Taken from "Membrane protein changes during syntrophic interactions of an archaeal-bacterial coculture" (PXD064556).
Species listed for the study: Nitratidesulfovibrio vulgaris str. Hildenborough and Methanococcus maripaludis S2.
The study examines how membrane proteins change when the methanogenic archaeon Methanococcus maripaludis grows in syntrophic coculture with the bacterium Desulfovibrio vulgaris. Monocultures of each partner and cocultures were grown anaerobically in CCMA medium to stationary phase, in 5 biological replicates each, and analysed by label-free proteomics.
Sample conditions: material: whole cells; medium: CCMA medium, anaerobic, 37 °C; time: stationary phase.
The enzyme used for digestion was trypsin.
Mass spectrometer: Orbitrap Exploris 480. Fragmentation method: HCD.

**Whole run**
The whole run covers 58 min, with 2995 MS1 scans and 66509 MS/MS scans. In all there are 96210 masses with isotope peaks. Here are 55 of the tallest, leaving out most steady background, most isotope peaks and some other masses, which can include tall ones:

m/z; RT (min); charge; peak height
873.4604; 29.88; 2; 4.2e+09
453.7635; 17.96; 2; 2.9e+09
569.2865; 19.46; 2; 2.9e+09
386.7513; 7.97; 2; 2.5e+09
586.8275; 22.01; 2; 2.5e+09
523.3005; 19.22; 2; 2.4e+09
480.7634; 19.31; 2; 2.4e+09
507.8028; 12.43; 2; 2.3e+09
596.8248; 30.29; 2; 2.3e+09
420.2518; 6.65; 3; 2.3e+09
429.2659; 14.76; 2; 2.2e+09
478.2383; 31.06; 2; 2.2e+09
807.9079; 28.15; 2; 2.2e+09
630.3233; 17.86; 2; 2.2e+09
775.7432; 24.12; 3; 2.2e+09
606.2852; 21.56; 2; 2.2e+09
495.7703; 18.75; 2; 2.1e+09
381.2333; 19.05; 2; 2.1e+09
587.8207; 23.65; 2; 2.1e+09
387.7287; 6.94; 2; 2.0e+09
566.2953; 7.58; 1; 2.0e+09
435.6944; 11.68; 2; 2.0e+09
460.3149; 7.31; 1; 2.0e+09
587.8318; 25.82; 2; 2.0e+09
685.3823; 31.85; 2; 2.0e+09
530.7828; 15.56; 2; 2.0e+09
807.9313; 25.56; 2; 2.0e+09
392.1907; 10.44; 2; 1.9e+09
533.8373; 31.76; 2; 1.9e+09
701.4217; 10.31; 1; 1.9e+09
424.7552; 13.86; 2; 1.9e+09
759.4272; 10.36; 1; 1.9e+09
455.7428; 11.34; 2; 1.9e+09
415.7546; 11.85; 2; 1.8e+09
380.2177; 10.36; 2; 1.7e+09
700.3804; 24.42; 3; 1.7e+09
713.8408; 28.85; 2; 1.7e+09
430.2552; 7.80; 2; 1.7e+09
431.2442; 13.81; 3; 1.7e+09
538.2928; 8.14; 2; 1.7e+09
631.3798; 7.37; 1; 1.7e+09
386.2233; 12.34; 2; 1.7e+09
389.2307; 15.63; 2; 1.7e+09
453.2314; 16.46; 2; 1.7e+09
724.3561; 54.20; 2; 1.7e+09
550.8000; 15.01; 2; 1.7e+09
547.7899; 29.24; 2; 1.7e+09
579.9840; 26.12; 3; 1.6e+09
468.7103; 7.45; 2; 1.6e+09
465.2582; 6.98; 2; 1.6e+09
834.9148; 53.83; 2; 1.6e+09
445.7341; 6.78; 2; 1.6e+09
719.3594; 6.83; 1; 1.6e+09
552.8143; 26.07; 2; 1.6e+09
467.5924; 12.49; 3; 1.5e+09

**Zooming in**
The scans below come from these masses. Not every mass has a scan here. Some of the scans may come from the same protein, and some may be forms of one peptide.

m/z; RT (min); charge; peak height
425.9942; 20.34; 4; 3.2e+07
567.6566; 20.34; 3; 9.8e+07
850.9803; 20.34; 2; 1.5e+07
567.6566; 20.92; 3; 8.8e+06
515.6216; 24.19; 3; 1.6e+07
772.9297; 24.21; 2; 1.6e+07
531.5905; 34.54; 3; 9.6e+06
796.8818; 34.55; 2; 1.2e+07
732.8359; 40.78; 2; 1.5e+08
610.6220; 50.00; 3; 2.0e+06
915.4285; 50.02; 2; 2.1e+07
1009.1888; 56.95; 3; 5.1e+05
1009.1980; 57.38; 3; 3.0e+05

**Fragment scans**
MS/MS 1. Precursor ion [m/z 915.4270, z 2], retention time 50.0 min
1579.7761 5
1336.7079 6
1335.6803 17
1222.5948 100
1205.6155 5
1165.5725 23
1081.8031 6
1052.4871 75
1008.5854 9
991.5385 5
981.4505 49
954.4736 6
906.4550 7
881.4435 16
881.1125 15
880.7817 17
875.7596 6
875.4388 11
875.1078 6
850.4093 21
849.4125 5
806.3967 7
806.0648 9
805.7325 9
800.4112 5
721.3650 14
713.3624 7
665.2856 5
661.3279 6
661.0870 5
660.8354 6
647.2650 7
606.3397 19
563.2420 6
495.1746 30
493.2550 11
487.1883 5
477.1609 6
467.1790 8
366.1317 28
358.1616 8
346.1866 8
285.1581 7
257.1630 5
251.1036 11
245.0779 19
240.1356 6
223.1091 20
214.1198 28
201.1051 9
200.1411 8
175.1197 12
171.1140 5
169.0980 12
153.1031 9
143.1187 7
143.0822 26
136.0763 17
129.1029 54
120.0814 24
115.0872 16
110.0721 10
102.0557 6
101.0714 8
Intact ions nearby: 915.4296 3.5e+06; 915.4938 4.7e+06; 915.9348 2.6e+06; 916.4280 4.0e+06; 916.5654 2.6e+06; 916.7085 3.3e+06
Fragment matches: y(1) +R at 175.1197 | y(3) +NG at 346.1866 | y(4) +F at 493.2550 | y(5) +L at 606.3397 | y(6) +D at 721.3650 | y(7) +E at 850.4093 | y(8) +M at 981.4505 | y(9) +A at 1052.4871 | y(10) +L at 1165.5725 | y(11) +G at 1222.5948 | y(12) +I at 1335.6803 | b(2) +SY at 251.1036 | b(3) +D at 366.1317 | b(4) +E at 495.1746 | b(6) +IG at 665.2856 | b(4)-18 at 477.1609 | b(6)-18 at 647.2650 | a(2) at 223.1091 | a(4) at 467.1790 | int(IG-28) at 143.1187 | int(IG) at 171.1140 | int(DE) at 245.0779 | int(DEI) at 358.1616 | imm(E) at 102.0557 | imm(F) at 120.0814 | imm(Y) at 136.0763
What it could be:
1. SYDEIGLAMEDLFNGR (0.99)

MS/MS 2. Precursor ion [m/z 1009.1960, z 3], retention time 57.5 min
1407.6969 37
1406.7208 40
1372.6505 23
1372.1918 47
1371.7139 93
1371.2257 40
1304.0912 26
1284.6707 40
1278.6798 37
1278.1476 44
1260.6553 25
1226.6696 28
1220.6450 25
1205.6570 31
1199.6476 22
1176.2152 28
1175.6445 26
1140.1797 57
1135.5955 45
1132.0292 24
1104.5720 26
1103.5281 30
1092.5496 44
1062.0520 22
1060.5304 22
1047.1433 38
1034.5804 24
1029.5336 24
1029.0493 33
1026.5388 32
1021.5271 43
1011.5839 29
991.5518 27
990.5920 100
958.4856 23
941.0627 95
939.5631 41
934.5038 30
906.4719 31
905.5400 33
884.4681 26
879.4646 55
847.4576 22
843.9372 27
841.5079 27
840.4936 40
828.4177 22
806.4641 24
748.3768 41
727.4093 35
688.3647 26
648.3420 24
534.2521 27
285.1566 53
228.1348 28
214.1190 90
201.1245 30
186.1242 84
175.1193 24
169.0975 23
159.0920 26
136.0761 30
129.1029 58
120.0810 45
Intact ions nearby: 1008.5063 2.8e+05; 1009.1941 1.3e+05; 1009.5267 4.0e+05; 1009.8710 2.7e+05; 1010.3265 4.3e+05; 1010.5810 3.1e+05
Fragment matches: y(1) +R at 175.1193 | y(4) +TEE at 534.2521 | y(6) +TI at 748.3768 | y(7) +V at 847.4576 | y(9) +SS at 1021.5271 | y(10) +A at 1092.5496 | y(11) +I at 1205.6570 | y(20)^2 at 1026.5388 | y(21)^2 +A at 1062.0520 | y(22)^2 +F at 1135.5955 | y(24)^2 +GI at 1220.6450 | y(25)^2 +D at 1278.1476 | y(27)^2 +AW at 1406.7208 | b(2) +NV at 214.1190 | b(3) +A at 285.1566 | b(19)-18^2 at 958.4856 | a(2) at 186.1242 | imm(F) at 120.0810 | imm(Y) at 136.0761 | imm(W) at 159.0920
What it could be:
1. NVAWDGIFAGLAAGKYDAIASSVTITEER (0.90)

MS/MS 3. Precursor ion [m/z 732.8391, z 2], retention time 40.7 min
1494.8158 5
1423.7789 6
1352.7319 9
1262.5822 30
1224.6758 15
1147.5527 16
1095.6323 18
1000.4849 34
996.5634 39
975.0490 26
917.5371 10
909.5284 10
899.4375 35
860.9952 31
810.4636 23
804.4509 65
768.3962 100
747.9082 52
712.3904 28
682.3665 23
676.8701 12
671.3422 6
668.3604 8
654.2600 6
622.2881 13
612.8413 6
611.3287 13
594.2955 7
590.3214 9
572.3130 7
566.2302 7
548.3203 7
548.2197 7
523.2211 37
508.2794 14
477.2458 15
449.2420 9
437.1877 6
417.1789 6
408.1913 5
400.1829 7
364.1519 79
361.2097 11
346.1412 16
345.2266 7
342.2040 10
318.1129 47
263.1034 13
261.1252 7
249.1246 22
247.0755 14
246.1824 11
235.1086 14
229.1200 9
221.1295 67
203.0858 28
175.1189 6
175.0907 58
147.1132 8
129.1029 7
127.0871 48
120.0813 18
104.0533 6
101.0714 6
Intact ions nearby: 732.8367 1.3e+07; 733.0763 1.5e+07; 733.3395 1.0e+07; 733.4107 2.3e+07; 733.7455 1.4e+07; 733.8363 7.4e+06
Fragment matches: y(1) +K at 147.1132 | y(2) +V at 246.1824 | y(3) +D at 361.2097 | y(4) +F at 508.2794 | y(5) +Y at 671.3422 | y(6) +P at 768.3962 | y(7) +M at 899.4375 | y(8) +T at 1000.4849 | y(9) +F at 1147.5527 | y(10) +D at 1262.5822 | b(2) +AM at 203.0858 | b(3) +D at 318.1129 | b(5) +FT at 566.2302 | y(1)-18 at 129.1029 | b(5)-18 at 548.2197 | a(2) at 175.0907 | int(PYF) at 408.1913 | int(PYFD) at 523.2211 | int(PYFDV) at 622.2881 | imm(M) at 104.0533 | imm(F) at 120.0813
What it could be:
1. AMDFTMPYFDVK (0.99)
Another precursor seems to contribute: TFDLLLAAQEVSVKAHEAVR (3+, m/z 733.08): y(1) at 175.1189 | b(2) at 249.1246 | y(3) at 345.2266 | b(3) at 364.1519 | b(5) at 590.3214 | y(5) at 611.3287 | y(6) at 682.3665 | y(7) at 810.4636 | y(8) at 909.5284 | y(9) at 996.5634 | y(10) at 1095.6323 | y(11) at 1224.6758 | y(12) at 1352.7319 | y(13) at 1423.7789 | y(14) at 1494.8158

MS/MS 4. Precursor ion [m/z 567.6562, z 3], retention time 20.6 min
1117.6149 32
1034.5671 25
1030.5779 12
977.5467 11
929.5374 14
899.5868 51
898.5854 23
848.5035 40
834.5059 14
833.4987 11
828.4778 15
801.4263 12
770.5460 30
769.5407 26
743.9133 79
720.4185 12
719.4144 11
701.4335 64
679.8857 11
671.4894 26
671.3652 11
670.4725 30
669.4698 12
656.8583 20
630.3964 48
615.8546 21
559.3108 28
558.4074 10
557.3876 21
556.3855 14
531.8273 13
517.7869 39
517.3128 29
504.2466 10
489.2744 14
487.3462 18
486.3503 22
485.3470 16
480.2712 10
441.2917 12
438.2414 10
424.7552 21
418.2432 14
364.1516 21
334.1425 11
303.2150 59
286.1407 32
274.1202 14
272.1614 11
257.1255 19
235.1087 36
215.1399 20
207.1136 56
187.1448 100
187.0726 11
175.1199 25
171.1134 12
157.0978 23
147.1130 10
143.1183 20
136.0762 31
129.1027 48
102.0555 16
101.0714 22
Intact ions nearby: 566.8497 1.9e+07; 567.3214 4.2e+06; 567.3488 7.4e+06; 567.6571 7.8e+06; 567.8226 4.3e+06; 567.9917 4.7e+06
Fragment matches: y(1) +R at 175.1199 | y(2) +K at 303.2150 | y(8) at 929.5374 | y(9) +T at 1030.5779 | y(10) +S at 1117.6149 | y(10)^2 at 559.3108 | y(11)^2 +I at 615.8546 | y(12)^2 +Q at 679.8857 | y(14)^2 +GA at 743.9133 | b(2) +TL at 215.1399 | b(3) +G at 272.1614 | a(2) at 187.1448 | int(GAQ) at 257.1255 | imm(Q) at 101.0714
What it could be:
1. TLGAQISTTGHFAIKR (0.99)
Another precursor seems to contribute: VGEFALVDKR (2+, m/z 567.32): b(2) at 157.0978 | b(3) at 286.1407 | y(3) at 418.2432 | b(5) at 504.2466 | y(4) at 517.3128 | y(5) at 630.3964 | y(6) at 701.4335 | y(7) at 848.5035 | y(8) at 977.5467 | y(9) at 1034.5671

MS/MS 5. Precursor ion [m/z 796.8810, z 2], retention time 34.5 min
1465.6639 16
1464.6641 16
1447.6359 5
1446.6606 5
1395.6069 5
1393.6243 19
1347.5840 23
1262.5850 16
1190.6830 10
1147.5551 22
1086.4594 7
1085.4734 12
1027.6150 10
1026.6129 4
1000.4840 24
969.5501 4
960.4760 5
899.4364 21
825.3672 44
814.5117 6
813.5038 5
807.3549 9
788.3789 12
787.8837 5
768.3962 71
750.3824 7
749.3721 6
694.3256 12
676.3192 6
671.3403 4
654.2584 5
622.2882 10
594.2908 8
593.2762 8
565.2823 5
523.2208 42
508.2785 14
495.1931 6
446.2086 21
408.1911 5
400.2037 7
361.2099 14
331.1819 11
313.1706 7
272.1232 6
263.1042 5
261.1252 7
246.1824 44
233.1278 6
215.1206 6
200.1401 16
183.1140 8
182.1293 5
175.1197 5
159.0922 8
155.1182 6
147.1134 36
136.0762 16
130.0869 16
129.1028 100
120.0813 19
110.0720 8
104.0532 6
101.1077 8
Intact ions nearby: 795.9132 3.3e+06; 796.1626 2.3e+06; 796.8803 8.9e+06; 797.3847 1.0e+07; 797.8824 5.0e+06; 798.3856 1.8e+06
Against scan 3, the neutral mass is about 128.08 Da heavier. The peaks in common include scan 3's y(3), y(4), y(5), y(6), y(7), y(8), y(9) and y(10). Moved by the same mass: scan 3's b(5) to 694.3256 (b(6) here).
Fragment matches: y(1) +K at 147.1134 | y(2) +V at 246.1824 | y(3) +D at 361.2099 | y(4) +F at 508.2785 | y(5) +Y at 671.3403 | y(6) +P at 768.3962 | y(7) +M at 899.4364 | y(8) +T at 1000.4840 | y(9) +F at 1147.5551 | y(10) +D at 1262.5850 | y(11) +M at 1393.6243 | y(12) +A at 1464.6641 | b(2) +KA at 200.1401 | b(3) +M at 331.1819 | b(4) +D at 446.2086 | b(5) +F at 593.2762 | b(6) +T at 694.3256 | b(7) +M at 825.3672 | b(11) at 1347.5840 | b(12) +V at 1446.6606 | y(1)-18 at 129.1028 | y(1)-17 at 130.0869 | y(6)-18 at 750.3824 | y(12)-17 at 1447.6359 | b(2)-18 at 182.1293 | b(2)-17 at 183.1140 | b(3)-18 at 313.1706 | b(6)-18 at 676.3192 | b(7)-18 at 807.3549 | a(1) at 101.1077 | a(5) at 565.2823 | precursor-18^2 at 787.8837 | int(PY-28) at 233.1278 | int(PY) at 261.1252 | int(DF) at 263.1042 | int(PYF) at 408.1911 | int(MDFT) at 495.1931 | int(PYFD) at 523.2208 | int(PYFDV) at 622.2882 | imm(M) at 104.0532 | imm(F) at 120.0813 | imm(Y) at 136.0762 | y(12)+i at 1465.6639
What it could be:
1. KAMDFTMPYFDVK (0.99)

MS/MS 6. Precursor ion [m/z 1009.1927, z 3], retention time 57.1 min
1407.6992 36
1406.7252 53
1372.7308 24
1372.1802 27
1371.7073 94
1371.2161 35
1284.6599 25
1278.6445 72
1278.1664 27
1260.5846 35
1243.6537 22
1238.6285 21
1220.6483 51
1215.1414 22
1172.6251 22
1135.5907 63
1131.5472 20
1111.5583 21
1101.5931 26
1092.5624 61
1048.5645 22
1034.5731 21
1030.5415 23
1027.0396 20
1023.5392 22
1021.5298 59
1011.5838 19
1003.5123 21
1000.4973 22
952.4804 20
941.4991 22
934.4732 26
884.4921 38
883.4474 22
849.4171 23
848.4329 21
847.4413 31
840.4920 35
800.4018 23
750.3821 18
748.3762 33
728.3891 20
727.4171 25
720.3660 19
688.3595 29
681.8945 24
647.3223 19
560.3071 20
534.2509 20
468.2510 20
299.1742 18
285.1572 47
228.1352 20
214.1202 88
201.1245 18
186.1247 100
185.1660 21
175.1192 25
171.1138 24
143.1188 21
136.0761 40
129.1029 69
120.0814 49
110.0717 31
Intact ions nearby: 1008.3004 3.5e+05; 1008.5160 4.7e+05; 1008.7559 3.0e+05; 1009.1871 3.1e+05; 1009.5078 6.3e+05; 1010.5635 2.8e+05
Same precursor as scan 2 and at about the same time. Shared peaks include that scan's y(6), y(7), y(9), y(10), y(22)^2, y(24)^2, y(25)^2 and y(27)^2.
Fragment matches: y(1) +R at 175.1192 | y(4) +TEE at 534.2509 | y(6) +TI at 748.3762 | y(7) +V at 847.4413 | y(8) +S at 934.4732 | y(9) +S at 1021.5298 | y(10) +A at 1092.5624 | y(18)^2 at 941.4991 | y(22)^2 at 1135.5907 | y(24)^2 +GI at 1220.6483 | y(25)^2 +D at 1278.1664 | y(26)^2 +W at 1371.2161 | y(27)^2 +A at 1406.7252 | b(2) +NV at 214.1202 | b(3) +A at 285.1572 | a(2) at 186.1247 | precursor-17^3 at 1003.5123 | int(VA-28) at 143.1188 | int(VA) at 171.1138 | int(VT) at 201.1245 | imm(F) at 120.0814 | imm(Y) at 136.0761 | y(26)^2+i at 1371.7073
What it could be:
1. NVAWDGIFAGLAAGKYDAIASSVTITEER (0.90)

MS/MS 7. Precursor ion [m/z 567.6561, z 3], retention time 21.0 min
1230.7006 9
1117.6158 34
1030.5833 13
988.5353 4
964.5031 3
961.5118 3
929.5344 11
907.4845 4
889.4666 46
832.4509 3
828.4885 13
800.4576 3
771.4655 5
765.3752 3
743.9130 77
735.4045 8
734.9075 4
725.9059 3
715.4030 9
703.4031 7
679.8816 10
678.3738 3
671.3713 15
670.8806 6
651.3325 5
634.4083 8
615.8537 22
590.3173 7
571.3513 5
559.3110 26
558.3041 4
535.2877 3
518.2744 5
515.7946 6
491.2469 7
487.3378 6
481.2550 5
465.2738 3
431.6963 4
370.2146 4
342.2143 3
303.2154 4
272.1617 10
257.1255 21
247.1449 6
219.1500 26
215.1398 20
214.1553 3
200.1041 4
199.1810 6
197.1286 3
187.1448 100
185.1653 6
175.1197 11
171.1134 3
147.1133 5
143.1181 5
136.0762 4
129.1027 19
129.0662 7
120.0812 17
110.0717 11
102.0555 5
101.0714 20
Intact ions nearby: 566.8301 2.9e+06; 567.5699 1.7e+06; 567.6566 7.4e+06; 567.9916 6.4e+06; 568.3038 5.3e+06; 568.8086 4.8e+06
The same precursor as scan 4 and at about the same time. Shared peaks include scan 4's y(2), y(8), y(9), y(10), y(10)^2, y(11)^2, y(12)^2 and y(14)^2.
Fragment matches: y(1) +R at 175.1197 | y(2) +K at 303.2154 | y(4) +AI at 487.3378 | y(5) +F at 634.4083 | y(6) +H at 771.4655 | y(7) +G at 828.4885 | y(8) +T at 929.5344 | y(8)^2 at 465.2738 | y(9) +T at 1030.5833 | y(9)^2 at 515.7946 | y(10) +S at 1117.6158 | y(10)^2 at 559.3110 | y(11) +I at 1230.7006 | y(11)^2 at 615.8537 | y(12)^2 +Q at 679.8816 | y(13)^2 +A at 715.4030 | y(14)^2 +G at 743.9130 | y(15)^2 +L at 800.4576 | b(2) +TL at 215.1398 | b(3) +G at 272.1617 | b(7) at 671.3713 | y(12)-18^2 at 670.8806 | y(14)-18^2 at 734.9075 | y(14)-17^2 at 735.4045 | b(2)-18 at 197.1286 | a(2) at 187.1448 | int(GA) at 129.0662 | int(LG-28) at 143.1181 | int(LG) at 171.1134 | int(AQ) at 200.1041 | int(GAQ) at 257.1255 | imm(Q) at 101.0714 | imm(H) at 110.0717 | imm(F) at 120.0812
What it could be:
1. TLGAQISTTGHFAIKR (0.99)

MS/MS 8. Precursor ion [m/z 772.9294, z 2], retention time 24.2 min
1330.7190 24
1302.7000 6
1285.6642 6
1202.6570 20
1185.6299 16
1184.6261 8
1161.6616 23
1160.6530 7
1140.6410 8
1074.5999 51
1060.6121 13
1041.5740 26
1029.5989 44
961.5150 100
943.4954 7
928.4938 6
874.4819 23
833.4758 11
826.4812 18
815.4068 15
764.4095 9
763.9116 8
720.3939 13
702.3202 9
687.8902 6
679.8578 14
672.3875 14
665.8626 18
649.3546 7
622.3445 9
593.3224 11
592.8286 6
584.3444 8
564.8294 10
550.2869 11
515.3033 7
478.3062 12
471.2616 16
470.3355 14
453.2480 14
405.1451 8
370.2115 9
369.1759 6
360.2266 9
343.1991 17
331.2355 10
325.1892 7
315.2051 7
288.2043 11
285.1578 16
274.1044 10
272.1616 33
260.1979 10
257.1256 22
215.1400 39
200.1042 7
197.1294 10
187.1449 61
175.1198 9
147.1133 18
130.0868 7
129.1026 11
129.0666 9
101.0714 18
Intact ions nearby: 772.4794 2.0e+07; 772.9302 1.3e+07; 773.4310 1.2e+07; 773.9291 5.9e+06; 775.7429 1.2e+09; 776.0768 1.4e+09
Compared with scan 7, this peptide measures about 156.10 Da lighter. Shared peaks include scan 7's b(2) and b(3). Moved by the same mass: scan 7's y(2) to 147.1133 (y(1) here), y(4) to 331.2355 (y(3) here), y(5) to 478.3062 (y(4) here), y(7) to 672.3875 (y(6) here), y(9) to 874.4819 (y(8) here).
Fragment matches: y(1) +K at 147.1133 | y(2) +I at 260.1979 | y(3) +A at 331.2355 | y(4) +F at 478.3062 | y(6) +GH at 672.3875 | y(8) +TT at 874.4819 | y(9) +S at 961.5150 | y(10) +I at 1074.5999 | y(11) +Q at 1202.6570 | y(13) +GA at 1330.7190 | y(13)^2 at 665.8626 | b(2) +TL at 215.1400 | b(3) +G at 272.1616 | b(4) +A at 343.1991 | b(5) +Q at 471.2616 | b(6) +I at 584.3444 | b(13) at 1285.6642 | y(1)-18 at 129.1026 | y(1)-17 at 130.0868 | y(9)-18 at 943.4954 | y(11)-17 at 1185.6299 | y(11)-18^2 at 592.8286 | y(11)-17^2 at 593.3224 | b(2)-18 at 197.1294 | b(4)-18 at 325.1892 | b(5)-18 at 453.2480 | a(2) at 187.1449 | a(4) at 315.2051 | precursor-17^2 at 764.4095 | int(GA) at 129.0666 | int(AQ) at 200.1042 | int(GAQ) at 257.1256 | int(LGAQ) at 370.2115 | imm(Q) at 101.0714
What it could be:
1. TLGAQISTTGHFAIK (0.99)

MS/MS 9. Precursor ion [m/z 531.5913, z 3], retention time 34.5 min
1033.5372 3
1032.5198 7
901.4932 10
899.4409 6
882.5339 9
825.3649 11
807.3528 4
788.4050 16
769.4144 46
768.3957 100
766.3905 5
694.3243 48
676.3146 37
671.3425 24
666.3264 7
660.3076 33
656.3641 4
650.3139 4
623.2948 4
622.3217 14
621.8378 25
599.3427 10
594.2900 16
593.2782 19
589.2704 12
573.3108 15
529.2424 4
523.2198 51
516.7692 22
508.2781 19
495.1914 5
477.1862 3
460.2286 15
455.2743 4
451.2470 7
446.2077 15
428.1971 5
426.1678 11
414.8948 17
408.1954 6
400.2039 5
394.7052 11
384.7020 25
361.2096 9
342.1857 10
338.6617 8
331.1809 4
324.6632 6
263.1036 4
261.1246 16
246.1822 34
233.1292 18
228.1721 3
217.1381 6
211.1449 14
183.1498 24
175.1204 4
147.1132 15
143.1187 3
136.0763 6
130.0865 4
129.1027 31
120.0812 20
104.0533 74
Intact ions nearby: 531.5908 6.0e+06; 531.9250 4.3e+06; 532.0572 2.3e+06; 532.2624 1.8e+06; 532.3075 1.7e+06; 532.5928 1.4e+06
Same neutral mass as scan 5, in a different charge state and at about the same time. The peaks in common include that scan's b(7), y(1), y(2), y(3), y(4), y(5), y(6) and y(7).
Fragment matches: y(1) +K at 147.1132 | y(2) +V at 246.1822 | y(3) +D at 361.2096 | y(4) +F at 508.2781 | y(5) +Y at 671.3425 | y(6) +P at 768.3957 | y(6)^2 at 384.7020 | y(7) +M at 899.4409 | b(3) +KAM at 331.1809 | b(4) +D at 446.2077 | b(5) +F at 593.2782 | b(6) +T at 694.3243 | b(7) +M at 825.3649 | y(1)-18 at 129.1027 | y(1)-17 at 130.0865 | y(2)-18 at 228.1721 | b(4)-18 at 428.1971 | b(6)-18 at 676.3146 | b(6)-18^2 at 338.6617 | b(7)-18 at 807.3528 | a(6) at 666.3264 | int(PY-28) at 233.1292 | int(PY) at 261.1246 | int(DF) at 263.1036 | int(PYF) at 408.1954 | int(YFD) at 426.1678 | int(MDFT) at 495.1914 | int(PYFD) at 523.2198 | imm(M) at 104.0533 | imm(F) at 120.0812 | imm(Y) at 136.0763
What it could be:
1. KAMDFTMPYFDVK (0.99)
Another precursor seems to contribute: KLIDEIGLPIMLKAEGGGGGR (4+, m/z 531.81): y(1) at 175.1204 | y(6) at 460.2286 | y(7) at 589.2704 | b(5) at 599.3427 | y(8) at 660.3076 | y(9) at 788.4050 | b(8) at 882.5339 | y(10) at 901.4932

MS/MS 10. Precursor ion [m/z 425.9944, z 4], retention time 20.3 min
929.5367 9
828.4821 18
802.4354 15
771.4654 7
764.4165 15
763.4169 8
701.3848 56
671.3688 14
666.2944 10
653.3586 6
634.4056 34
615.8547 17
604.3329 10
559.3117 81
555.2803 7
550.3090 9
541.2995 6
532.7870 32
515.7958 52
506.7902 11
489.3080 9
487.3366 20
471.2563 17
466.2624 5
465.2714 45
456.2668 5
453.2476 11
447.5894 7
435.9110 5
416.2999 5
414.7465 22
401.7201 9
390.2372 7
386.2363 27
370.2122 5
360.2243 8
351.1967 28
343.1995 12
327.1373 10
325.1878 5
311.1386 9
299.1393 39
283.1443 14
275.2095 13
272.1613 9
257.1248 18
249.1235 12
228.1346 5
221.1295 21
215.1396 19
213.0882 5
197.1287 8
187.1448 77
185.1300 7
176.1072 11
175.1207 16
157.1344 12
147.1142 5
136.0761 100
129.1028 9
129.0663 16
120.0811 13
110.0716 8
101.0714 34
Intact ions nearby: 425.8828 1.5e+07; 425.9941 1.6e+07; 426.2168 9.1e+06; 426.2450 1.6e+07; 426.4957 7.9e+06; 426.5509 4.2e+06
Same neutral mass as scan 4, at another charge and at about the same time. The peaks in common include that scan's b(2), b(3), y(1), y(8), y(10)^2 and y(11)^2.
Fragment matches: y(1) +R at 175.1207 | y(3) +IK at 416.2999 | y(4) +A at 487.3366 | y(5) +F at 634.4056 | y(6) +H at 771.4654 | y(6)^2 at 386.2363 | y(7) +G at 828.4821 | y(7)^2 at 414.7465 | y(8) +T at 929.5367 | y(8)^2 at 465.2714 | y(9)^2 +T at 515.7958 | y(10)^2 +S at 559.3117 | y(11)^2 +I at 615.8547 | b(2) +TL at 215.1396 | b(3) +G at 272.1613 | b(4) +A at 343.1995 | b(5) +Q at 471.2563 | b(7) +IS at 671.3688 | y(8)-18^2 at 456.2668 | y(9)-18^2 at 506.7902 | y(10)-18^2 at 550.3090 | b(2)-18 at 197.1287 | b(4)-18 at 325.1878 | b(5)-18 at 453.2476 | b(7)-18 at 653.3586 | a(2) at 187.1448 | int(GA) at 129.0663 | int(AI-28) at 157.1344 | int(AI) at 185.1300 | int(GAQ) at 257.1248 | int(LGAQ) at 370.2122 | imm(Q) at 101.0714 | imm(H) at 110.0716 | imm(F) at 120.0811
What it could be:
1. TLGAQISTTGHFAIKR (0.99)
Another precursor seems to contribute: YYFTPDVDKK (3+, m/z 425.88): y(1) at 147.1142 | y(2) at 275.2095 | b(2) at 327.1373 | y(3) at 390.2372 | y(4) at 489.3080 | y(5) at 604.3329 | y(6) at 701.3848 | y(7) at 802.4354

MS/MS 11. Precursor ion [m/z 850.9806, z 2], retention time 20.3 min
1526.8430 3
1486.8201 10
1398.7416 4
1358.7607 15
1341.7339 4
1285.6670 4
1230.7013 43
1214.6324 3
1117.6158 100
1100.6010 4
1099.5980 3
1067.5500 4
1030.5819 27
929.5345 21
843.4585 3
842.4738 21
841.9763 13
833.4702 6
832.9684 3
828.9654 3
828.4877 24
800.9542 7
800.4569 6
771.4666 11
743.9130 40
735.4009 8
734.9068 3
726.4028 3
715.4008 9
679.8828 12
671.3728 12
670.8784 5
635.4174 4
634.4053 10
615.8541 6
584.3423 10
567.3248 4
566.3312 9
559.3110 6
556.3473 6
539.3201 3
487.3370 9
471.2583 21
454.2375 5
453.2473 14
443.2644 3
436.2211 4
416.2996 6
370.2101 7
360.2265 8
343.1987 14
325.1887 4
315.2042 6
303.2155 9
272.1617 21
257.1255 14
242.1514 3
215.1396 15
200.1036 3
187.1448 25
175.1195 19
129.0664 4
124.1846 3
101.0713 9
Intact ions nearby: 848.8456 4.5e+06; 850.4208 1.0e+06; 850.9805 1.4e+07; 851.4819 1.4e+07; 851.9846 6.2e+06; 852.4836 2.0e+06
Same neutral mass as scan 4, at another charge and at about the same time. Recurring here: that scan's y(2), y(8), y(9), y(10), y(10)^2, y(11)^2, y(12)^2 and y(14)^2.
Fragment matches: y(1) +R at 175.1195 | y(2) +K at 303.2155 | y(3) +I at 416.2996 | y(4) +A at 487.3370 | y(5) +F at 634.4053 | y(6) +H at 771.4666 | y(7) +G at 828.4877 | y(8) +T at 929.5345 | y(9) +T at 1030.5819 | y(10) +S at 1117.6158 | y(10)^2 at 559.3110 | y(11) +I at 1230.7013 | y(11)^2 at 615.8541 | y(12) +Q at 1358.7607 | y(12)^2 at 679.8828 | y(13)^2 +A at 715.4008 | y(14) +G at 1486.8201 | y(14)^2 at 743.9130 | y(15)^2 +L at 800.4569 | b(2) +TL at 215.1396 | b(3) +G at 272.1617 | b(4) +A at 343.1987 | b(5) +Q at 471.2583 | b(6) +I at 584.3423 | b(7) +S at 671.3728 | b(11) at 1067.5500 | b(12) +F at 1214.6324 | b(13) +A at 1285.6670 | b(14) +I at 1398.7416 | b(15) +K at 1526.8430 | y(10)-18 at 1099.5980 | y(12)-17 at 1341.7339 | y(12)-18^2 at 670.8784 | y(14)-18^2 at 734.9068 | y(14)-17^2 at 735.4009 | b(4)-18 at 325.1887 | b(5)-18 at 453.2473 | b(6)-18 at 566.3312 | a(2) at 187.1448 | a(4) at 315.2042 | a(5) at 443.2644 | a(6) at 556.3473 | precursor-18^2 at 841.9763 | precursor-17^2 at 842.4738 | int(GA) at 129.0664 | int(AQ) at 200.1036 | int(QI) at 242.1514 | int(GAQ) at 257.1255 | int(LGAQ) at 370.2101 | imm(Q) at 101.0713 | y(15)^2+i at 800.9542 | y(10)-18+i at 1100.6010
What it could be:
1. TLGAQISTTGHFAIKR (0.99)

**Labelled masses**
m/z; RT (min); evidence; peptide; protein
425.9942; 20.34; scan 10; TLGAQISTTGHFAIKR; Amino acid ABC transporter, periplasmic amino acid-binding protein (Q72CP5)
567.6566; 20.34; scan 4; TLGAQISTTGHFAIKR; Amino acid ABC transporter, periplasmic amino acid-binding protein (Q72CP5)
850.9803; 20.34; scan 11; TLGAQISTTGHFAIKR; Amino acid ABC transporter, periplasmic amino acid-binding protein (Q72CP5)
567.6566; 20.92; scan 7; TLGAQISTTGHFAIKR; Amino acid ABC transporter, periplasmic amino acid-binding protein (Q72CP5)
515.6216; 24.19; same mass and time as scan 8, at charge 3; TLGAQISTTGHFAIK; Amino acid ABC transporter, periplasmic amino acid-binding protein (Q72CP5)
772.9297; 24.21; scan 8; TLGAQISTTGHFAIK; Amino acid ABC transporter, periplasmic amino acid-binding protein (Q72CP5)
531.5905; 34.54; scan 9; KAMDFTMPYFDVK; Amino acid ABC transporter, periplasmic amino acid-binding protein (Q72CP5)
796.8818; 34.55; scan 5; KAMDFTMPYFDVK; Amino acid ABC transporter, periplasmic amino acid-binding protein (Q72CP5)
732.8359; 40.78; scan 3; AMDFTMPYFDVK; Amino acid ABC transporter, periplasmic amino acid-binding protein (Q72CP5)
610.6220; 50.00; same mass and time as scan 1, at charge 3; SYDEIGLAMEDLFNGR; Amino acid ABC transporter, periplasmic amino acid-binding protein (Q72CP5)
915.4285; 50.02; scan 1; SYDEIGLAMEDLFNGR; Amino acid ABC transporter, periplasmic amino acid-binding protein (Q72CP5)
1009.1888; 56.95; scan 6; NVAWDGIFAGLAAGKYDAIASSVTITEER; Amino acid ABC transporter, periplasmic amino acid-binding protein (Q72CP5)
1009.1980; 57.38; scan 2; NVAWDGIFAGLAAGKYDAIASSVTITEER; Amino acid ABC transporter, periplasmic amino acid-binding protein (Q72CP5)

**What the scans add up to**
- Scans 1, 2, 3, 4, 5, 6, 7, 8, 9, 10 and 11: 6 peptides of Amino acid ABC transporter, periplasmic amino acid-binding protein (DVU_1238, Q72CP5, Nitratidesulfovibrio vulgaris). These scans cover residues 68-96, 98-110, 131-146 and 154-169 of its 246 residues.